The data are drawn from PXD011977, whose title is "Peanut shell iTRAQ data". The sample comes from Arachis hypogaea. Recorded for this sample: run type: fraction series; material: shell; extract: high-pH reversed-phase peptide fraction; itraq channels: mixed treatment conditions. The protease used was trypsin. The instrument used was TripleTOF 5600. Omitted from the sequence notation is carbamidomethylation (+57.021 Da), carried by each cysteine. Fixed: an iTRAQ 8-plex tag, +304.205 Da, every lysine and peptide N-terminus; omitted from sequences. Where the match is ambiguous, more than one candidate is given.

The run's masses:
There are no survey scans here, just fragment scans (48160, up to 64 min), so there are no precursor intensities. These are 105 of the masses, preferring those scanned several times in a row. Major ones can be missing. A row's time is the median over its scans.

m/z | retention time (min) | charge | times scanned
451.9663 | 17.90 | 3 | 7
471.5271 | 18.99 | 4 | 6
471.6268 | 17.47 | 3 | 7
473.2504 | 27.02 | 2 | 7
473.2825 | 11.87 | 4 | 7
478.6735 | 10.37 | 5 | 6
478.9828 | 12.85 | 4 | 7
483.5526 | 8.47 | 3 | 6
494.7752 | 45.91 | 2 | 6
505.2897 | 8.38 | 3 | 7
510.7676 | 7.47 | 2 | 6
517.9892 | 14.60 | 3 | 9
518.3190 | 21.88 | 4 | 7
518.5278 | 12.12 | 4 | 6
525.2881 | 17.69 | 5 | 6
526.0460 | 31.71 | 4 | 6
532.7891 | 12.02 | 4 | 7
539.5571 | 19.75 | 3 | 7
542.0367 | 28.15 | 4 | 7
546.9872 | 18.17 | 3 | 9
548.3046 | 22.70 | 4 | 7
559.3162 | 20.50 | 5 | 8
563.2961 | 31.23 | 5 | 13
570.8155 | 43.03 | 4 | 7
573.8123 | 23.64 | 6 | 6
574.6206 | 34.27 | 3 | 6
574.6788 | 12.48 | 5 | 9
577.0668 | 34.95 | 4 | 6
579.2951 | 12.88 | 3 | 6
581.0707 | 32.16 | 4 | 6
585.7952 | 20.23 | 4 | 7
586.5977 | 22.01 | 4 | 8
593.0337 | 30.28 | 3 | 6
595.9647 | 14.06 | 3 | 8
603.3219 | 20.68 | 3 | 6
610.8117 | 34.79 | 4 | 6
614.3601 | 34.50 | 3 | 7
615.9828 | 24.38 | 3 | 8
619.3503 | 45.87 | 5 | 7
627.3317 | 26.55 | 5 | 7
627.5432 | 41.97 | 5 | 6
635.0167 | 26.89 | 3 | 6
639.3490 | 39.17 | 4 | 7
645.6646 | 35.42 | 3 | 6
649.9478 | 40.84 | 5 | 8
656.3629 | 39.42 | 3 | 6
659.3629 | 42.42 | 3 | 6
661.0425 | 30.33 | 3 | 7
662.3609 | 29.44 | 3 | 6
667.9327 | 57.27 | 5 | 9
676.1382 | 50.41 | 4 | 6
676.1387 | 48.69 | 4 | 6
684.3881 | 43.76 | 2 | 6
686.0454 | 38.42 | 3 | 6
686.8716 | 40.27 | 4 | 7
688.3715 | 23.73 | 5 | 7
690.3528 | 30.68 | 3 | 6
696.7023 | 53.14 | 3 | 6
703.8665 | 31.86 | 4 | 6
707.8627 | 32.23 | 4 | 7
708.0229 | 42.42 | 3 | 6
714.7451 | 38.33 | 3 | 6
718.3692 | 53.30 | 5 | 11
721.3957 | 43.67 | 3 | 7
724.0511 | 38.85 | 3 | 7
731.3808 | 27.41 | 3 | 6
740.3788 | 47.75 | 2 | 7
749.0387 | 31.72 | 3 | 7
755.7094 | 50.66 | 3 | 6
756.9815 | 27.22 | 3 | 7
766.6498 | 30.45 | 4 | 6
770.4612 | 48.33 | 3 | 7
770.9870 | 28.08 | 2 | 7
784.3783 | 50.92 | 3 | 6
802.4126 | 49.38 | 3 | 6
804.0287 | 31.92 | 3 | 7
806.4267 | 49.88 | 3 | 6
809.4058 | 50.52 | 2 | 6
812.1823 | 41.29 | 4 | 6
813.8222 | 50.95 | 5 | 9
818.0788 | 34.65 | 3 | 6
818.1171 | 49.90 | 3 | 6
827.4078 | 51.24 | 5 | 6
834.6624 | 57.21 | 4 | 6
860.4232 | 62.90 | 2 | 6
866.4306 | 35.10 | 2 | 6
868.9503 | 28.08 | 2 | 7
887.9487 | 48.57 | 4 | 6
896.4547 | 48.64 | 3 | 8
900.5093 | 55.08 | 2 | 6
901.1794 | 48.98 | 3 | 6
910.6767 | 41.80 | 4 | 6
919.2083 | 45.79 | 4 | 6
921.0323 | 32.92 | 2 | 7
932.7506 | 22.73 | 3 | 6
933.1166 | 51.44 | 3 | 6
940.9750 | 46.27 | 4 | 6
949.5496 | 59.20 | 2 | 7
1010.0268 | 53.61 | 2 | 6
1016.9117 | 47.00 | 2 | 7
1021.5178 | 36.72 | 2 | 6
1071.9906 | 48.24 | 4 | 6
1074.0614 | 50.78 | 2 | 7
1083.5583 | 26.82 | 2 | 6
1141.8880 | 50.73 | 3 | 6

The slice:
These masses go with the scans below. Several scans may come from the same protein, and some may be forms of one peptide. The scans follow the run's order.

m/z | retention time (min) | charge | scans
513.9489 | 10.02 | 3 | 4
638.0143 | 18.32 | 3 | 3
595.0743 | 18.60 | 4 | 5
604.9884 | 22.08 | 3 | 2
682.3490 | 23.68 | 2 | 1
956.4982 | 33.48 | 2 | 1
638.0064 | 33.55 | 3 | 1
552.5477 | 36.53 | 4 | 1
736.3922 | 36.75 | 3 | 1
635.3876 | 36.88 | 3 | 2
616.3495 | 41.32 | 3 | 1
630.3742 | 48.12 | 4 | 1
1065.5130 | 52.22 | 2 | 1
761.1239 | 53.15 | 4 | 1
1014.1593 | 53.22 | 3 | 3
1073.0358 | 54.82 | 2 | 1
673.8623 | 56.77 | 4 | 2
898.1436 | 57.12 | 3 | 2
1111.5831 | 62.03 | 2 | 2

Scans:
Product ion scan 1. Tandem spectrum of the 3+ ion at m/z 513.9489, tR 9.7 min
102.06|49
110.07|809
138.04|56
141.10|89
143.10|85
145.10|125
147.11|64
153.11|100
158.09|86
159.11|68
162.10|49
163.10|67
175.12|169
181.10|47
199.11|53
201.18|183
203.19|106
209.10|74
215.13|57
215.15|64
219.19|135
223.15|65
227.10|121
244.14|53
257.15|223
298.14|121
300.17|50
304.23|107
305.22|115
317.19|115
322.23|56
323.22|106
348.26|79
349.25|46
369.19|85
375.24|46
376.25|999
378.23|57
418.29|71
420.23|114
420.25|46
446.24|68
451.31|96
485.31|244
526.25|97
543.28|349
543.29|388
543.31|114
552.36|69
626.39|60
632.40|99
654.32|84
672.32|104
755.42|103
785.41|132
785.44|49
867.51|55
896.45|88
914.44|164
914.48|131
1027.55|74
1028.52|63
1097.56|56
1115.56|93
Peak identities: y1 (175.12); y3 (317.19); y4 (446.24); y5 (543.29); y6 (672.32); y7 (785.41); y8 (914.44); y9 (1027.55); b1 (376.25); b2^2 (257.15); b3 (626.39); b4 (755.42); b4^2 (378.23); y1-NH3 (158.09); y3-NH3 (300.17); y5-NH3 (526.25); y6-H2O (654.32); y8-H2O (896.45); a2 (485.31); int. EP (227.10); immonium H (110.07)
Proposed sequence: AHIEIEPEAAR [firm]

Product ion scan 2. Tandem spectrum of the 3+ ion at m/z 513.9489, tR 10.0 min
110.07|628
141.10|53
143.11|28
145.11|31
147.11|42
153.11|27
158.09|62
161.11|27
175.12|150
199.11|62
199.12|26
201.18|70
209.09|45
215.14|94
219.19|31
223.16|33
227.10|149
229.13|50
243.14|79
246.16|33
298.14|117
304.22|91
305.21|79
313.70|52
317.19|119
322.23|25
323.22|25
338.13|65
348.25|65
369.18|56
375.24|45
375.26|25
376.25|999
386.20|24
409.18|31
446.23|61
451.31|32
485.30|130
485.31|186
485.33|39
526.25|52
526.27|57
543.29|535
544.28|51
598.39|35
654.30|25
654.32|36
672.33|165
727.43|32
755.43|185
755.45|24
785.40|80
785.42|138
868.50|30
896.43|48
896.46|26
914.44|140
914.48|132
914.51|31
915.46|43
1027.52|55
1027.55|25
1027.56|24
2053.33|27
The same precursor as scan 1 and at about the same time. Shared peaks include that scan's y1, y3, y4, y5, y6, y7, y8 and y9.
Peak identities: y1 (175.12); y2 (246.16); y3 (317.19); y4 (446.23); y5 (543.29); y6 (672.33); y7 (785.42); y8 (914.44); y9 (1027.55); b1 (376.25); b3^2 (313.70); b4 (755.43); b5 (868.50); y1-NH3 (158.09); y2-NH3 (229.13); y5-NH3 (526.27); y6-H2O (654.32); y8-H2O (896.46); a1 (348.25); a2 (485.31); a3 (598.39); int. EP-CO (199.11); int. EP-H2O (209.09); int. IE-CO (215.14); int. EP (227.10); int. IE (243.14); int. PEA (298.14); int. PEAA (369.18); immonium H (110.07); tag ion (305.21)
Proposed sequence: AHIEIEPEAAR [firm]

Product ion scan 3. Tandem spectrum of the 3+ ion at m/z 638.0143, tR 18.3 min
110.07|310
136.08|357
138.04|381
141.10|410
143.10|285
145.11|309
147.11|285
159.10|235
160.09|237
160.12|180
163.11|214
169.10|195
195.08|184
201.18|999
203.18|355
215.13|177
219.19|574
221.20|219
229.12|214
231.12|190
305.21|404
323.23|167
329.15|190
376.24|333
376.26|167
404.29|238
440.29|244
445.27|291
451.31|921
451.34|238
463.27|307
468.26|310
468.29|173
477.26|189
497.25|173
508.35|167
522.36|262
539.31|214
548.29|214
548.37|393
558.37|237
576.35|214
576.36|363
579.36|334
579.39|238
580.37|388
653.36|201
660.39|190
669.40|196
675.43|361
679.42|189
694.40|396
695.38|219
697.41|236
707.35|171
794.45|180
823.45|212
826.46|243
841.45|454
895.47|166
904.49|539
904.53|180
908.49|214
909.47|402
Peak identities: y1 (451.31); y2 (580.37); y3 (679.42); y4 (794.45); y5 (909.47); b1 (376.24); b3 (576.36); b4 (675.43); b6 (904.49); b2-H2O (445.27); a3 (548.37)
Proposed sequence: ASLVNDVDDVEK [firm]

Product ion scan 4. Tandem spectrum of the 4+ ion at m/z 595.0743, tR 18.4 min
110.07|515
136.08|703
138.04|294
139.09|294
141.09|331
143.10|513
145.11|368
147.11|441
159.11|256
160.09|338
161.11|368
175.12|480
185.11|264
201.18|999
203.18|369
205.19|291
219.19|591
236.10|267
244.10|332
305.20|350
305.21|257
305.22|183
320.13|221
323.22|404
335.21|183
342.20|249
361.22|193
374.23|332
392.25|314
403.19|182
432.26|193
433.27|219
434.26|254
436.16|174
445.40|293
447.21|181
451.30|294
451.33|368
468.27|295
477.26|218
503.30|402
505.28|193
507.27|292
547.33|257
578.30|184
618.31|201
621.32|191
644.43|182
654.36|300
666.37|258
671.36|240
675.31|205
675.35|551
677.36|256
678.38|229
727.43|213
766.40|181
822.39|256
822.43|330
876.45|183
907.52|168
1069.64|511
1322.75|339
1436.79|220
Peak identities: y1 (175.12); y3 (361.22); y4 (432.26); y5 (503.30); y7 (675.35); b1 (392.25); b5 (1069.64); b9^2 (727.43); y8-NH3^2 (403.19); b8-H2O (1322.75)
Proposed sequence: SASSKPSSIVFGDAAVSR picked at isotope +3 [firm]

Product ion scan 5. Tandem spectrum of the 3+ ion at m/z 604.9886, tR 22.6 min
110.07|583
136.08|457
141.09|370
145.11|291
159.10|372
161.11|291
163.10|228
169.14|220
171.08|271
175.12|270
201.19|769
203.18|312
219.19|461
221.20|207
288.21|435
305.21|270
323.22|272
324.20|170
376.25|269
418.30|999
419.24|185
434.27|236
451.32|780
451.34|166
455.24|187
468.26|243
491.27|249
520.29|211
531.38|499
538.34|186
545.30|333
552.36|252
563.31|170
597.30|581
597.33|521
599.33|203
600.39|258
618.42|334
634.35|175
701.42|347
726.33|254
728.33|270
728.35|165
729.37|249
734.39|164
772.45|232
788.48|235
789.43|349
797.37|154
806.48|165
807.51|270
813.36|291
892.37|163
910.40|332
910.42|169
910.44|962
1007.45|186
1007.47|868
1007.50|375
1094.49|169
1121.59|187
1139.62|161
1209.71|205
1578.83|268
Peak identities: y1 (175.12); y5 (597.30); y6 (726.33); y7 (813.36); y8 (910.42); y9 (1007.47); y10 (1094.49); b1 (418.30); b2 (531.38); b3 (618.42); b5 (806.48); b3-H2O (600.39); b5-H2O (788.48); precursor-NH3^3 (599.33); tag ion (305.21)
Proposed sequence: LLSTSPPSESSTFR [firm]

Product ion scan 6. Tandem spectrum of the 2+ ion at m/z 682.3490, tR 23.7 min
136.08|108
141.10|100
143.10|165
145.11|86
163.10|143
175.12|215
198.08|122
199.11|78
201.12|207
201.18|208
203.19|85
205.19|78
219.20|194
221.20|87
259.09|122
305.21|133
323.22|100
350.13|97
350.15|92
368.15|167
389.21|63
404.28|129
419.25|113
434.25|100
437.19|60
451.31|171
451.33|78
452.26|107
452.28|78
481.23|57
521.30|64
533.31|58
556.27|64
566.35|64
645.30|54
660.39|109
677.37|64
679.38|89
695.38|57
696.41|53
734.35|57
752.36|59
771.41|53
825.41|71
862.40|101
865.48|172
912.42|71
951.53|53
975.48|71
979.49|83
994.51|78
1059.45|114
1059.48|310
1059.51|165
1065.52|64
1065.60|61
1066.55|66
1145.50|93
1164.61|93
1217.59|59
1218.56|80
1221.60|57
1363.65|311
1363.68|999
Peak identities: y1 (175.12); y3 (389.21); y7 (912.42); b1 (452.28); b4 (862.40); b5 (975.48); y5-NH3 (645.30); b2-H2O (521.30); immonium Y (136.08); tag ion (305.21)
Proposed sequence: FSYCLVDR [good]

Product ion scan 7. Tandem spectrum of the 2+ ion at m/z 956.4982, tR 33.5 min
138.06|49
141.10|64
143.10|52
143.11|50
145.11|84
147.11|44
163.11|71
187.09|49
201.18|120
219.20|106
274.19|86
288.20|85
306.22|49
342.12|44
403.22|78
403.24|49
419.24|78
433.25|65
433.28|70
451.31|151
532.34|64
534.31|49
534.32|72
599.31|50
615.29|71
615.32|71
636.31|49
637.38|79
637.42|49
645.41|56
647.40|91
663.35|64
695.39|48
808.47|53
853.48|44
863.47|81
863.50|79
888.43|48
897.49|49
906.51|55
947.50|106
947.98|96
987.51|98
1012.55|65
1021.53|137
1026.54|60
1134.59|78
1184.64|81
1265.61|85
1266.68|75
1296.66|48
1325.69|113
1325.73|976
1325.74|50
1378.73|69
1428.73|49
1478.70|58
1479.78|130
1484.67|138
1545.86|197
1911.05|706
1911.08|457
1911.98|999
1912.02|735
Peak identities: y9 (987.51); y10 (1134.59); y11 (1265.61); b1 (433.28); b2 (534.32); b3 (647.40); b6 (1012.55); b8 (1184.64); precursor-H2O^2 (947.50); precursor-NH3^2 (947.98); precursor (1912.02)
Proposed sequence: QTLMFSATIPDEVR [good]

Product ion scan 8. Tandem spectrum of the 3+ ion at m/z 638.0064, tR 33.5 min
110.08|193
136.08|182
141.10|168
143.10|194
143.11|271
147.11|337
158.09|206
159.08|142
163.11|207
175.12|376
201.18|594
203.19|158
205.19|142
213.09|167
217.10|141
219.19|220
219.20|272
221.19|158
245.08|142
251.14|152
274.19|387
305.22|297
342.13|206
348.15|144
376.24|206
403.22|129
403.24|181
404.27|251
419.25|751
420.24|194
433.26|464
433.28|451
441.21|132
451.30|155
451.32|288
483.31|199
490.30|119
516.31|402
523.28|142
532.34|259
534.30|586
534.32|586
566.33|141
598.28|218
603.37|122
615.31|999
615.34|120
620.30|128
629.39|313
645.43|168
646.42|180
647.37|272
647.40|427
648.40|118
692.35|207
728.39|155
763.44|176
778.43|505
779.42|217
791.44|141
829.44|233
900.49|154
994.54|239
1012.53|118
Peak identities: y1 (175.12); y2 (274.19); y3 (403.22); y5 (615.31); y6 (728.39); y7 (829.44); y8 (900.49); b2 (534.32); b3 (647.40); b4 (778.43); b6 (1012.53); y1-NH3 (158.09); y5-NH3 (598.28); b2-H2O (516.31); b3-H2O (629.39); b6-H2O (994.54); int. PDE (342.13)
Proposed sequence: QTLMFSATIPDEVR [firm]

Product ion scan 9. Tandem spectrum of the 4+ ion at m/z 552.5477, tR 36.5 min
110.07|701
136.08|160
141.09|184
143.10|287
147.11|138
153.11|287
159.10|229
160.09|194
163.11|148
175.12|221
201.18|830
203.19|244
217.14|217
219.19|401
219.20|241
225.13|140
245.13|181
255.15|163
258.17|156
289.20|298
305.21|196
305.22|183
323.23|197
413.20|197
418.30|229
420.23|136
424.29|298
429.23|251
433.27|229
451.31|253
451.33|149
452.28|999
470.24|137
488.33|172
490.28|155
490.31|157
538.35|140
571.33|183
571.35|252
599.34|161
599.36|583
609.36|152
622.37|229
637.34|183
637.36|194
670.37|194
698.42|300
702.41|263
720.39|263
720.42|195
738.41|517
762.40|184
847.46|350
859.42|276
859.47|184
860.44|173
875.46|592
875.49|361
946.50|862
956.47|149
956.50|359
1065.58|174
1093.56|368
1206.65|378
Peak identities: y1 (451.31); y3 (622.37); y12^2 (859.47); b1 (433.27); b2 (490.28); b3 (637.36); b4 (738.41); b5 (875.46); b6 (946.50); b7 (1093.56); b8 (1206.65); b4-H2O (720.39); b5-H2O^2 (429.23); a3 (609.36); a5 (847.46); a7 (1065.58); immonium H (110.07)
Proposed sequence: QGFTHAFLMTFNGK [good]

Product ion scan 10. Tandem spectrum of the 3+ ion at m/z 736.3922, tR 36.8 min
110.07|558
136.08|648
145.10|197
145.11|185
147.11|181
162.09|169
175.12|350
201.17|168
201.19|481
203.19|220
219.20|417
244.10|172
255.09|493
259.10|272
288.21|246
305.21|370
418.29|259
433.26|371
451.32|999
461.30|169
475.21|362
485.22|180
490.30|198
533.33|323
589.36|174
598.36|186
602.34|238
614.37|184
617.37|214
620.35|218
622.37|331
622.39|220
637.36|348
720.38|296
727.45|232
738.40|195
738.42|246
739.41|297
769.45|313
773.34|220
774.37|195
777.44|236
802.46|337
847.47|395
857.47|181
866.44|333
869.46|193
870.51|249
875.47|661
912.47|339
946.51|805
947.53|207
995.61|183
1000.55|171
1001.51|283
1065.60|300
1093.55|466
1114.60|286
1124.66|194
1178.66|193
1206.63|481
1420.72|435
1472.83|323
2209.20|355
The same neutral mass as scan 9, at another charge and at about the same time. The peaks in common include that scan's b1, b3, b4, b5, b6, b8 and y1.
Peak identities: y1 (451.32); y3 (622.39); y4 (769.45); y5 (870.51); y7 (1114.60); b1 (433.26); b2 (490.30); b3 (637.36); b4 (738.40); b5 (875.47); b6 (946.51); b8 (1206.63); b5-H2O (857.47); b10-H2O (1420.72); a5 (847.47); a8 (1178.66); immonium H (110.07); tag ion (305.21)
Proposed sequence: QGFTHAFLMTFNGK [fair]; QGFTHAFLMTFGNK [speculative]
The fragments do not clearly separate these candidates.

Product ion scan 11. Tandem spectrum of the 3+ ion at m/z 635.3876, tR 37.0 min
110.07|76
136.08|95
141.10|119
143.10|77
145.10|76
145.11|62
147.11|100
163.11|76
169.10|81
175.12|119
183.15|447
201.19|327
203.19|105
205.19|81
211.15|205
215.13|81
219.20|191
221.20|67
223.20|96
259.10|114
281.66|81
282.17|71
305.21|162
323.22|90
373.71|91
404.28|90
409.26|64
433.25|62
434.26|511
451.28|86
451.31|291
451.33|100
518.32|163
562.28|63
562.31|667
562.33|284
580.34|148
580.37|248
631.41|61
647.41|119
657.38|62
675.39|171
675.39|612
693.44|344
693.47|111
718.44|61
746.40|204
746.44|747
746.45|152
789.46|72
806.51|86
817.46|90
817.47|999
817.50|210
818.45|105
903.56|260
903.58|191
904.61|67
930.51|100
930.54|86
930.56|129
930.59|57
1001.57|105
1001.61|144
Peak identities: y1 (451.31); y2 (580.37); y3 (693.44); y5 (903.58); b1 (434.26); b2 (562.31); b3 (675.39); b4 (746.44); b5 (817.47); b6 (930.56); b7 (1001.61); y2-NH3^2 (282.17); b3-H2O (657.38); a3 (647.41); a4 (718.44); int. PI-CO (183.15); int. PI (211.15); tag ion (305.21)
Proposed sequence: EQLAAIAPILEK [firm]

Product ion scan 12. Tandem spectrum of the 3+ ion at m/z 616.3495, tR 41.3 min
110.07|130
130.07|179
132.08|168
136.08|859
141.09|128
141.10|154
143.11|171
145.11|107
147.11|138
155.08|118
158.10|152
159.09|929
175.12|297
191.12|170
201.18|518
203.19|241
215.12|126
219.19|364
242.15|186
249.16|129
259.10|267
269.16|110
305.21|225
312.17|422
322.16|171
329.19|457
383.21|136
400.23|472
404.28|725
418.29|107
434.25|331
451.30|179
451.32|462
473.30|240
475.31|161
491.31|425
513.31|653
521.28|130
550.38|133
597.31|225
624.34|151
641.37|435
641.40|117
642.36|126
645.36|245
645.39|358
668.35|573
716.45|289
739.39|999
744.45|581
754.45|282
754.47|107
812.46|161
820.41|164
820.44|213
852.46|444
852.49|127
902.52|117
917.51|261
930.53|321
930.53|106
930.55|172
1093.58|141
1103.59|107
Peak identities: y1 (175.12); y3 (329.19); y4 (400.23); y5 (513.31); y6 (641.37); y7 (754.45); y8 (917.51); y9 (1103.59); b1 (404.28); b2 (491.31); b4 (645.39); b5 (744.45); b6 (930.53); b7 (1093.58); y1-NH3 (158.10); y2-NH3 (215.12); y3-NH3 (312.17); y4-NH3 (383.21); y6-NH3 (624.34); b2-H2O (473.30); a5 (716.45); int. LQ (242.15); immonium Y (136.08); immonium W (159.09); tag ion (305.21)
Proposed sequence: VSPGVWYLQLAPGR [firm]

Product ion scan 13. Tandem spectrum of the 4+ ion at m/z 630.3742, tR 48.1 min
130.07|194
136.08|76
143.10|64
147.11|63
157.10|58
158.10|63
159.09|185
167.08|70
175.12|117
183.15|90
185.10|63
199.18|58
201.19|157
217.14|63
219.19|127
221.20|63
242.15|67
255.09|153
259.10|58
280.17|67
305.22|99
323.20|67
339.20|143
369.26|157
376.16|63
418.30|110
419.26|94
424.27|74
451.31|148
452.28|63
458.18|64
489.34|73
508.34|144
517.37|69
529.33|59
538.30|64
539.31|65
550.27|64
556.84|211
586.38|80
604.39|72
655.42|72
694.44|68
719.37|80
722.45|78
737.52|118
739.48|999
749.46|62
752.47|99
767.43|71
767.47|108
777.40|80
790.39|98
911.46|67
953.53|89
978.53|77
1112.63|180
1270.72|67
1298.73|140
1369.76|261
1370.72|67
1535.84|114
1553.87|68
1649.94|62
Peak identities: y6 (739.48); b1 (737.52); b1^2 (369.26); b4^2 (556.84); b5 (1298.73); b6 (1369.76); b8 (1553.87); y1-NH3 (158.10); y6-NH3 (722.45); b8-H2O (1535.84); b9-NH3 (1649.94); int. PIQ (339.20); immonium Y (136.08); immonium W (159.09)
Proposed sequence: KPYDWAPSILPIQILR [good]

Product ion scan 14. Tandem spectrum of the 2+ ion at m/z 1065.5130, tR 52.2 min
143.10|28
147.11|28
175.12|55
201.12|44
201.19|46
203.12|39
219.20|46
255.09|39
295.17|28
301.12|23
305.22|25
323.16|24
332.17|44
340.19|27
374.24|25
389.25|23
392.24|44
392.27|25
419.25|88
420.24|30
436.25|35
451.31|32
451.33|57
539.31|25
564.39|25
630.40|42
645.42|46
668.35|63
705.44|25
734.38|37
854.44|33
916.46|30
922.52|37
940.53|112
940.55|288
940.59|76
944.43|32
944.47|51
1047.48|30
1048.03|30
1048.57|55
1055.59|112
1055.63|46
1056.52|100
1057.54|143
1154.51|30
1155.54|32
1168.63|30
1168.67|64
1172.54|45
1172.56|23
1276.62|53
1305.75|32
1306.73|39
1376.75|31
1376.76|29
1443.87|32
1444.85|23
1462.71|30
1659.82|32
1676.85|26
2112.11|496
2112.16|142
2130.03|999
Peak identities: y1 (175.12); y3 (419.25); y6 (734.38); y11 (1276.62); y12 (1462.71); b1 (392.24); b2 (539.31); b3 (668.35); b4 (854.44); precursor-H2O^2 (1056.52)
Proposed sequence: SFEWGQDIESLDMLR [good]

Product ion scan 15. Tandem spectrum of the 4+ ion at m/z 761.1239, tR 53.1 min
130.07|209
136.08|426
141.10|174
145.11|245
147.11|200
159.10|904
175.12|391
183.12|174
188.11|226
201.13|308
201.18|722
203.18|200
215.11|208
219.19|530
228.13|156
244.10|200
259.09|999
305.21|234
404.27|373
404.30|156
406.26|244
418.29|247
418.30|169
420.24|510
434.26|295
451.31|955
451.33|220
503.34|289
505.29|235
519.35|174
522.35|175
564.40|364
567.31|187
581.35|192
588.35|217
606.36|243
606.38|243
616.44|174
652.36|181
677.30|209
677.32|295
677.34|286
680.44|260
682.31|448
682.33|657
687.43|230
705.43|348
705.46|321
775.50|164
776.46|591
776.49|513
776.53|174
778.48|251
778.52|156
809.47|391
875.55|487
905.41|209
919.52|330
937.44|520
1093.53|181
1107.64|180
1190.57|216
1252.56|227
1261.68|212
Peak identities: y6 (677.32); y10 (1093.53); y11 (1190.57); b1 (420.24); b2 (567.31); b3 (682.33); b6 (937.44); b8 (1252.56); tag ion (305.21)
Proposed sequence: DFDPTGWELALVTTPSTDISSVNDR picked at isotope +1 [good]

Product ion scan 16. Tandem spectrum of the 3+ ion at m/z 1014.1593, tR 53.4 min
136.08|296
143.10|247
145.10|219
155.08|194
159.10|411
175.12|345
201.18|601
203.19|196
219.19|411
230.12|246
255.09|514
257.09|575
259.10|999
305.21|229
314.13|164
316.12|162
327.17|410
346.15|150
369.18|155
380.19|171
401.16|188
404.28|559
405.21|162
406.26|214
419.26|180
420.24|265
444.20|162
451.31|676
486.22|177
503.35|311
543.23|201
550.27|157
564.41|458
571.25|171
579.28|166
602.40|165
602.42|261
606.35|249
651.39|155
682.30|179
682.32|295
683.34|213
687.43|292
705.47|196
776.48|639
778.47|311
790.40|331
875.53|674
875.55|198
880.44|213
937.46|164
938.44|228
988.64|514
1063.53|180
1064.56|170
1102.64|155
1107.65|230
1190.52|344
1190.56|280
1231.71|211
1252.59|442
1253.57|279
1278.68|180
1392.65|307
Peak identities: y1 (175.12); y7 (790.40); y11 (1190.56); y13 (1392.65); b1 (420.24); b5 (880.44); b6 (937.46); b8 (1252.59); tag ion (305.21)
Proposed sequence: DFDPTGWELALVTTPSTDISSVNDR [good]

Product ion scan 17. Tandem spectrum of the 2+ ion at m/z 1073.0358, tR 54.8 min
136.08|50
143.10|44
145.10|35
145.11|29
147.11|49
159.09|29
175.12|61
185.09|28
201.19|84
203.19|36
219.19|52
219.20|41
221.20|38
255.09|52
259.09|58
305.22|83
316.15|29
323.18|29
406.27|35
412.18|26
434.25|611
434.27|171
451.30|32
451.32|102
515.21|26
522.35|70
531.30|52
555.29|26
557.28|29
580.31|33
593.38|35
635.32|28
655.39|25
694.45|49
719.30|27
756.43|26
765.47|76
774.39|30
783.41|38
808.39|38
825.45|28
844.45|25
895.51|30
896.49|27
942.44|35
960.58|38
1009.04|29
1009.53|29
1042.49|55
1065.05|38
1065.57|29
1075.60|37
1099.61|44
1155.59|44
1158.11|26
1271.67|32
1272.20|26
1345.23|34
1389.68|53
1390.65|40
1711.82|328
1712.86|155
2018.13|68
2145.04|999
Peak identities: y1 (175.12); y4 (580.31); y8 (1042.49); y9 (1155.59); y11 (1389.68); y14 (1711.82); b1 (434.25); b2 (531.30); b4 (756.43); b5-H2O (825.45); a1 (406.27); int. PPQ (323.18); int. PPQSF (557.28); immonium Y (136.08); tag ion (305.22)
Proposed sequence: EPPQSFLTTMEEYIR [firm]

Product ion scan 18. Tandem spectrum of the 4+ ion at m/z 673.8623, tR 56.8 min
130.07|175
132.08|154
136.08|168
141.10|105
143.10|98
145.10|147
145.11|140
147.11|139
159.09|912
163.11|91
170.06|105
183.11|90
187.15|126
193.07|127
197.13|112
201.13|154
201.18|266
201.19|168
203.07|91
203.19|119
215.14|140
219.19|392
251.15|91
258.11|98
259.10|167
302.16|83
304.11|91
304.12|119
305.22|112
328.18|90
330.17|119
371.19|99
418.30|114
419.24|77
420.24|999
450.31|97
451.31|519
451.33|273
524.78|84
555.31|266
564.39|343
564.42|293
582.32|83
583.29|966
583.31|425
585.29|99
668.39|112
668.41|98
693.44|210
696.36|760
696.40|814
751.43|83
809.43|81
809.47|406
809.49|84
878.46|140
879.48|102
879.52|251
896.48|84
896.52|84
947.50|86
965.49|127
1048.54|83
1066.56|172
Peak identities: y1 (451.31); y3 (693.44); y4 (879.52); b1 (420.24); b2 (583.29); b3 (696.40); b4 (809.47); b5 (896.52); b7-H2O (1066.56); a2 (555.31); a3 (668.39); int. LDV (328.18); immonium Y (136.08); immonium W (159.09)
Proposed sequence: DYLLSSTVSDTLDVWELK [good]

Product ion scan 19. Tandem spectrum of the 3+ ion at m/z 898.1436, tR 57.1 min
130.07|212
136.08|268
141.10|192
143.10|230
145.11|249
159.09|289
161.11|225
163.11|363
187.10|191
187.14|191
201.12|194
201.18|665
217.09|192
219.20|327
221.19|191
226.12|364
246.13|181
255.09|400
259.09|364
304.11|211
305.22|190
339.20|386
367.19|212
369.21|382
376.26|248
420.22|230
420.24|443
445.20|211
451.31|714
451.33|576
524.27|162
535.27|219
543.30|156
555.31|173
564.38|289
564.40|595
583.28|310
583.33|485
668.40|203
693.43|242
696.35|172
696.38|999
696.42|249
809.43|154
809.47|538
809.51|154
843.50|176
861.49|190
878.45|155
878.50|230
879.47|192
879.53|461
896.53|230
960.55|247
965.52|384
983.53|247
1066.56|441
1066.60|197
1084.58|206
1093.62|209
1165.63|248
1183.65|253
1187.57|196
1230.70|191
Same neutral mass as scan 18, at another charge and at about the same time. The peaks in common include scan 18's b1, b3, b4 and y4.
Peak identities: y2 (564.40); y4 (879.53); y6 (1093.62); b1 (420.24); b3 (696.38); b4 (809.47); b6 (983.53); b7 (1084.58); b8 (1183.65); b5-H2O (878.50); b6-H2O (965.52); b7-H2O (1066.56); b8-H2O (1165.63); a2 (555.31); a3 (668.40); int. SDT (304.11); immonium Y (136.08); immonium W (159.09)
Proposed sequence: DYLLSSTVSDTLDVWELK [firm]

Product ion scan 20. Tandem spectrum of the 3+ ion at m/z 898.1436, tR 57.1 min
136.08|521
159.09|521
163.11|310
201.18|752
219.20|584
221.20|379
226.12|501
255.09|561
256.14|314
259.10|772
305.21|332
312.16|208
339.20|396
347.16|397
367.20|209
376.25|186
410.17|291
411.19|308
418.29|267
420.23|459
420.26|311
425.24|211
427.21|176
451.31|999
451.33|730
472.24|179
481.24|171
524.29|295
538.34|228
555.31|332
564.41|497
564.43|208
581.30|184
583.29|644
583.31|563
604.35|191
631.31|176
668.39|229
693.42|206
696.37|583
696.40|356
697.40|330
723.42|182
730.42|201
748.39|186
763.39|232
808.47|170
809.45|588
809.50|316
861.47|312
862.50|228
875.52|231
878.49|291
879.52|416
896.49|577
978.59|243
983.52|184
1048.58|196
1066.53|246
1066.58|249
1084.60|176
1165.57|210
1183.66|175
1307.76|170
The same precursor as scan 19 and at about the same time. Shared peaks include scan 19's b1, b3, b7, b8, y2 and y4.
Peak identities: y1 (451.33); y2 (564.41); y4 (879.52); y5 (978.59); y8 (1307.76); b1 (420.23); b2 (583.31); b3 (696.37); b5 (896.49); b7 (1084.60); b8 (1183.66); y4-NH3 (862.50); b5-H2O (878.49); b7-H2O (1066.58); a2 (555.31); a3 (668.39); immonium Y (136.08); immonium W (159.09)
Proposed sequence: DYLLSSTVSDTLDVWELK [firm]

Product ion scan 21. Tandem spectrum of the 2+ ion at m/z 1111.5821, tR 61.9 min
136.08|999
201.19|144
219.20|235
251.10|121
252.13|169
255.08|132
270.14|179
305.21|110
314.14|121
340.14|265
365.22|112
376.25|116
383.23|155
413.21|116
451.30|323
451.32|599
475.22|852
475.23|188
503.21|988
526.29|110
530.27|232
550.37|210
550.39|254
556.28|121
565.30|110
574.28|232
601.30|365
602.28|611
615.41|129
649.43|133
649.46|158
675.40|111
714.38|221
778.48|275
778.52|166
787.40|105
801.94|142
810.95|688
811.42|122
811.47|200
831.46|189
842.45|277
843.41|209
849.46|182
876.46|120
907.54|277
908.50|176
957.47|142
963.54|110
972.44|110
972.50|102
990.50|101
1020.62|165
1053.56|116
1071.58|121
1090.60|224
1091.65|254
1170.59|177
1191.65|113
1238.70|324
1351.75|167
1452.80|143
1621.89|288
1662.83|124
Peak identities: none
Proposed sequence: no reliable match

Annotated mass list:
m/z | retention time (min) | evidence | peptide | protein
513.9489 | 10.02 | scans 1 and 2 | AHIEIEPEAAR | 65-kDa microtubule-associated protein (A0A445EWU8)
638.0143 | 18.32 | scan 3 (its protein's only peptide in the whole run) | ASLVNDVDDVEK | inorganic diphosphatase (A0A445E8D9) (rests on one peptide)
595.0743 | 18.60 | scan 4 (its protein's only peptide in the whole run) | SASSKPSSIVFGDAAVSR picked at isotope +3 | Peptidase A1 domain-containing protein (A0A444YLF2) (rests on one peptide)
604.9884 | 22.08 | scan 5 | LLSTSPPSESSTFR | UDP-glucose:glycoprotein glucosyltransferase (A0A445BA60)
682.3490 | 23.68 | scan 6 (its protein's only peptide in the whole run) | FSYCLVDR | Peptidase A1 domain-containing protein (A0A444YLF2) (rests on one peptide)
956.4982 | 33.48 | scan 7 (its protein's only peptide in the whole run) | QTLMFSATIPDEVR | ATP-dependent RNA helicase (A0A445C1K7) (rests on one peptide)
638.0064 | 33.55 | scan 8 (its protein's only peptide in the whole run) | QTLMFSATIPDEVR | ATP-dependent RNA helicase (A0A445C1K7) (rests on one peptide)
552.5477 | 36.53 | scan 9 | QGFTHAFLMTFNGK | -
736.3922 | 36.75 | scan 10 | QGFTHAFLMTFNGK (uncertain) | -
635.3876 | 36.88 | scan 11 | EQLAAIAPILEK | 65-kDa microtubule-associated protein (A0A445EWU8)
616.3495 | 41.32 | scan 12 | VSPGVWYLQLAPGR | UDP-glucose:glycoprotein glucosyltransferase (A0A445BA60)
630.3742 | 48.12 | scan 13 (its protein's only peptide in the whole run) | KPYDWAPSILPIQILR | Neutral ceramidase (A0A445AN70) (rests on one peptide)
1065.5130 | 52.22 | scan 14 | SFEWGQDIESLDMLR | Stress-response A/B barrel domain-containing protein (A0A444Y7G3)
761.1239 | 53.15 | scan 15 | DFDPTGWELALVTTPSTDISSVNDR picked at isotope +1 | ENTH domain-containing protein (A0A444ZSD6)
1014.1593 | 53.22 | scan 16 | DFDPTGWELALVTTPSTDISSVNDR | ENTH domain-containing protein (A0A444ZSD6)
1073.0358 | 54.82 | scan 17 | EPPQSFLTTMEEYIR | ENTH domain-containing protein (A0A444ZSD6)
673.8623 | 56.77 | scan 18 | DYLLSSTVSDTLDVWELK | UDP-glucose:glycoprotein glucosyltransferase (A0A445BA60)
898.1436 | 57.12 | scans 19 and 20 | DYLLSSTVSDTLDVWELK | UDP-glucose:glycoprotein glucosyltransferase (A0A445BA60)
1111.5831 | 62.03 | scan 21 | unassigned | -

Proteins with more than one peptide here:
- Scans 1, 2 and 11: 2 peptides of 65-kDa microtubule-associated protein (Ahy_A01g004680, A0A445EWU8). These scans cover residues 102-113 and 336-346 of its 583 residues.
- Scans 4 and 6: 2 peptides of Peptidase A1 domain-containing protein (Ahy_B06g081477, A0A444YLF2). These scans cover residues 292-317 of its 489 residues.
- Scans 5, 12, 18, 19 and 20: 3 peptides of UDP-glucose:glycoprotein glucosyltransferase (Ahy_A10g050686, A0A445BA60). These scans cover residues 345-362, 467-480 and 1219-1232 of its 1638 residues.
- Scans 15, 16 and 17: 2 peptides of ENTH domain-containing protein (Ahy_B03g061920, A0A444ZSD6). These scans cover residues 294-308 and 423-447 of its 569 residues.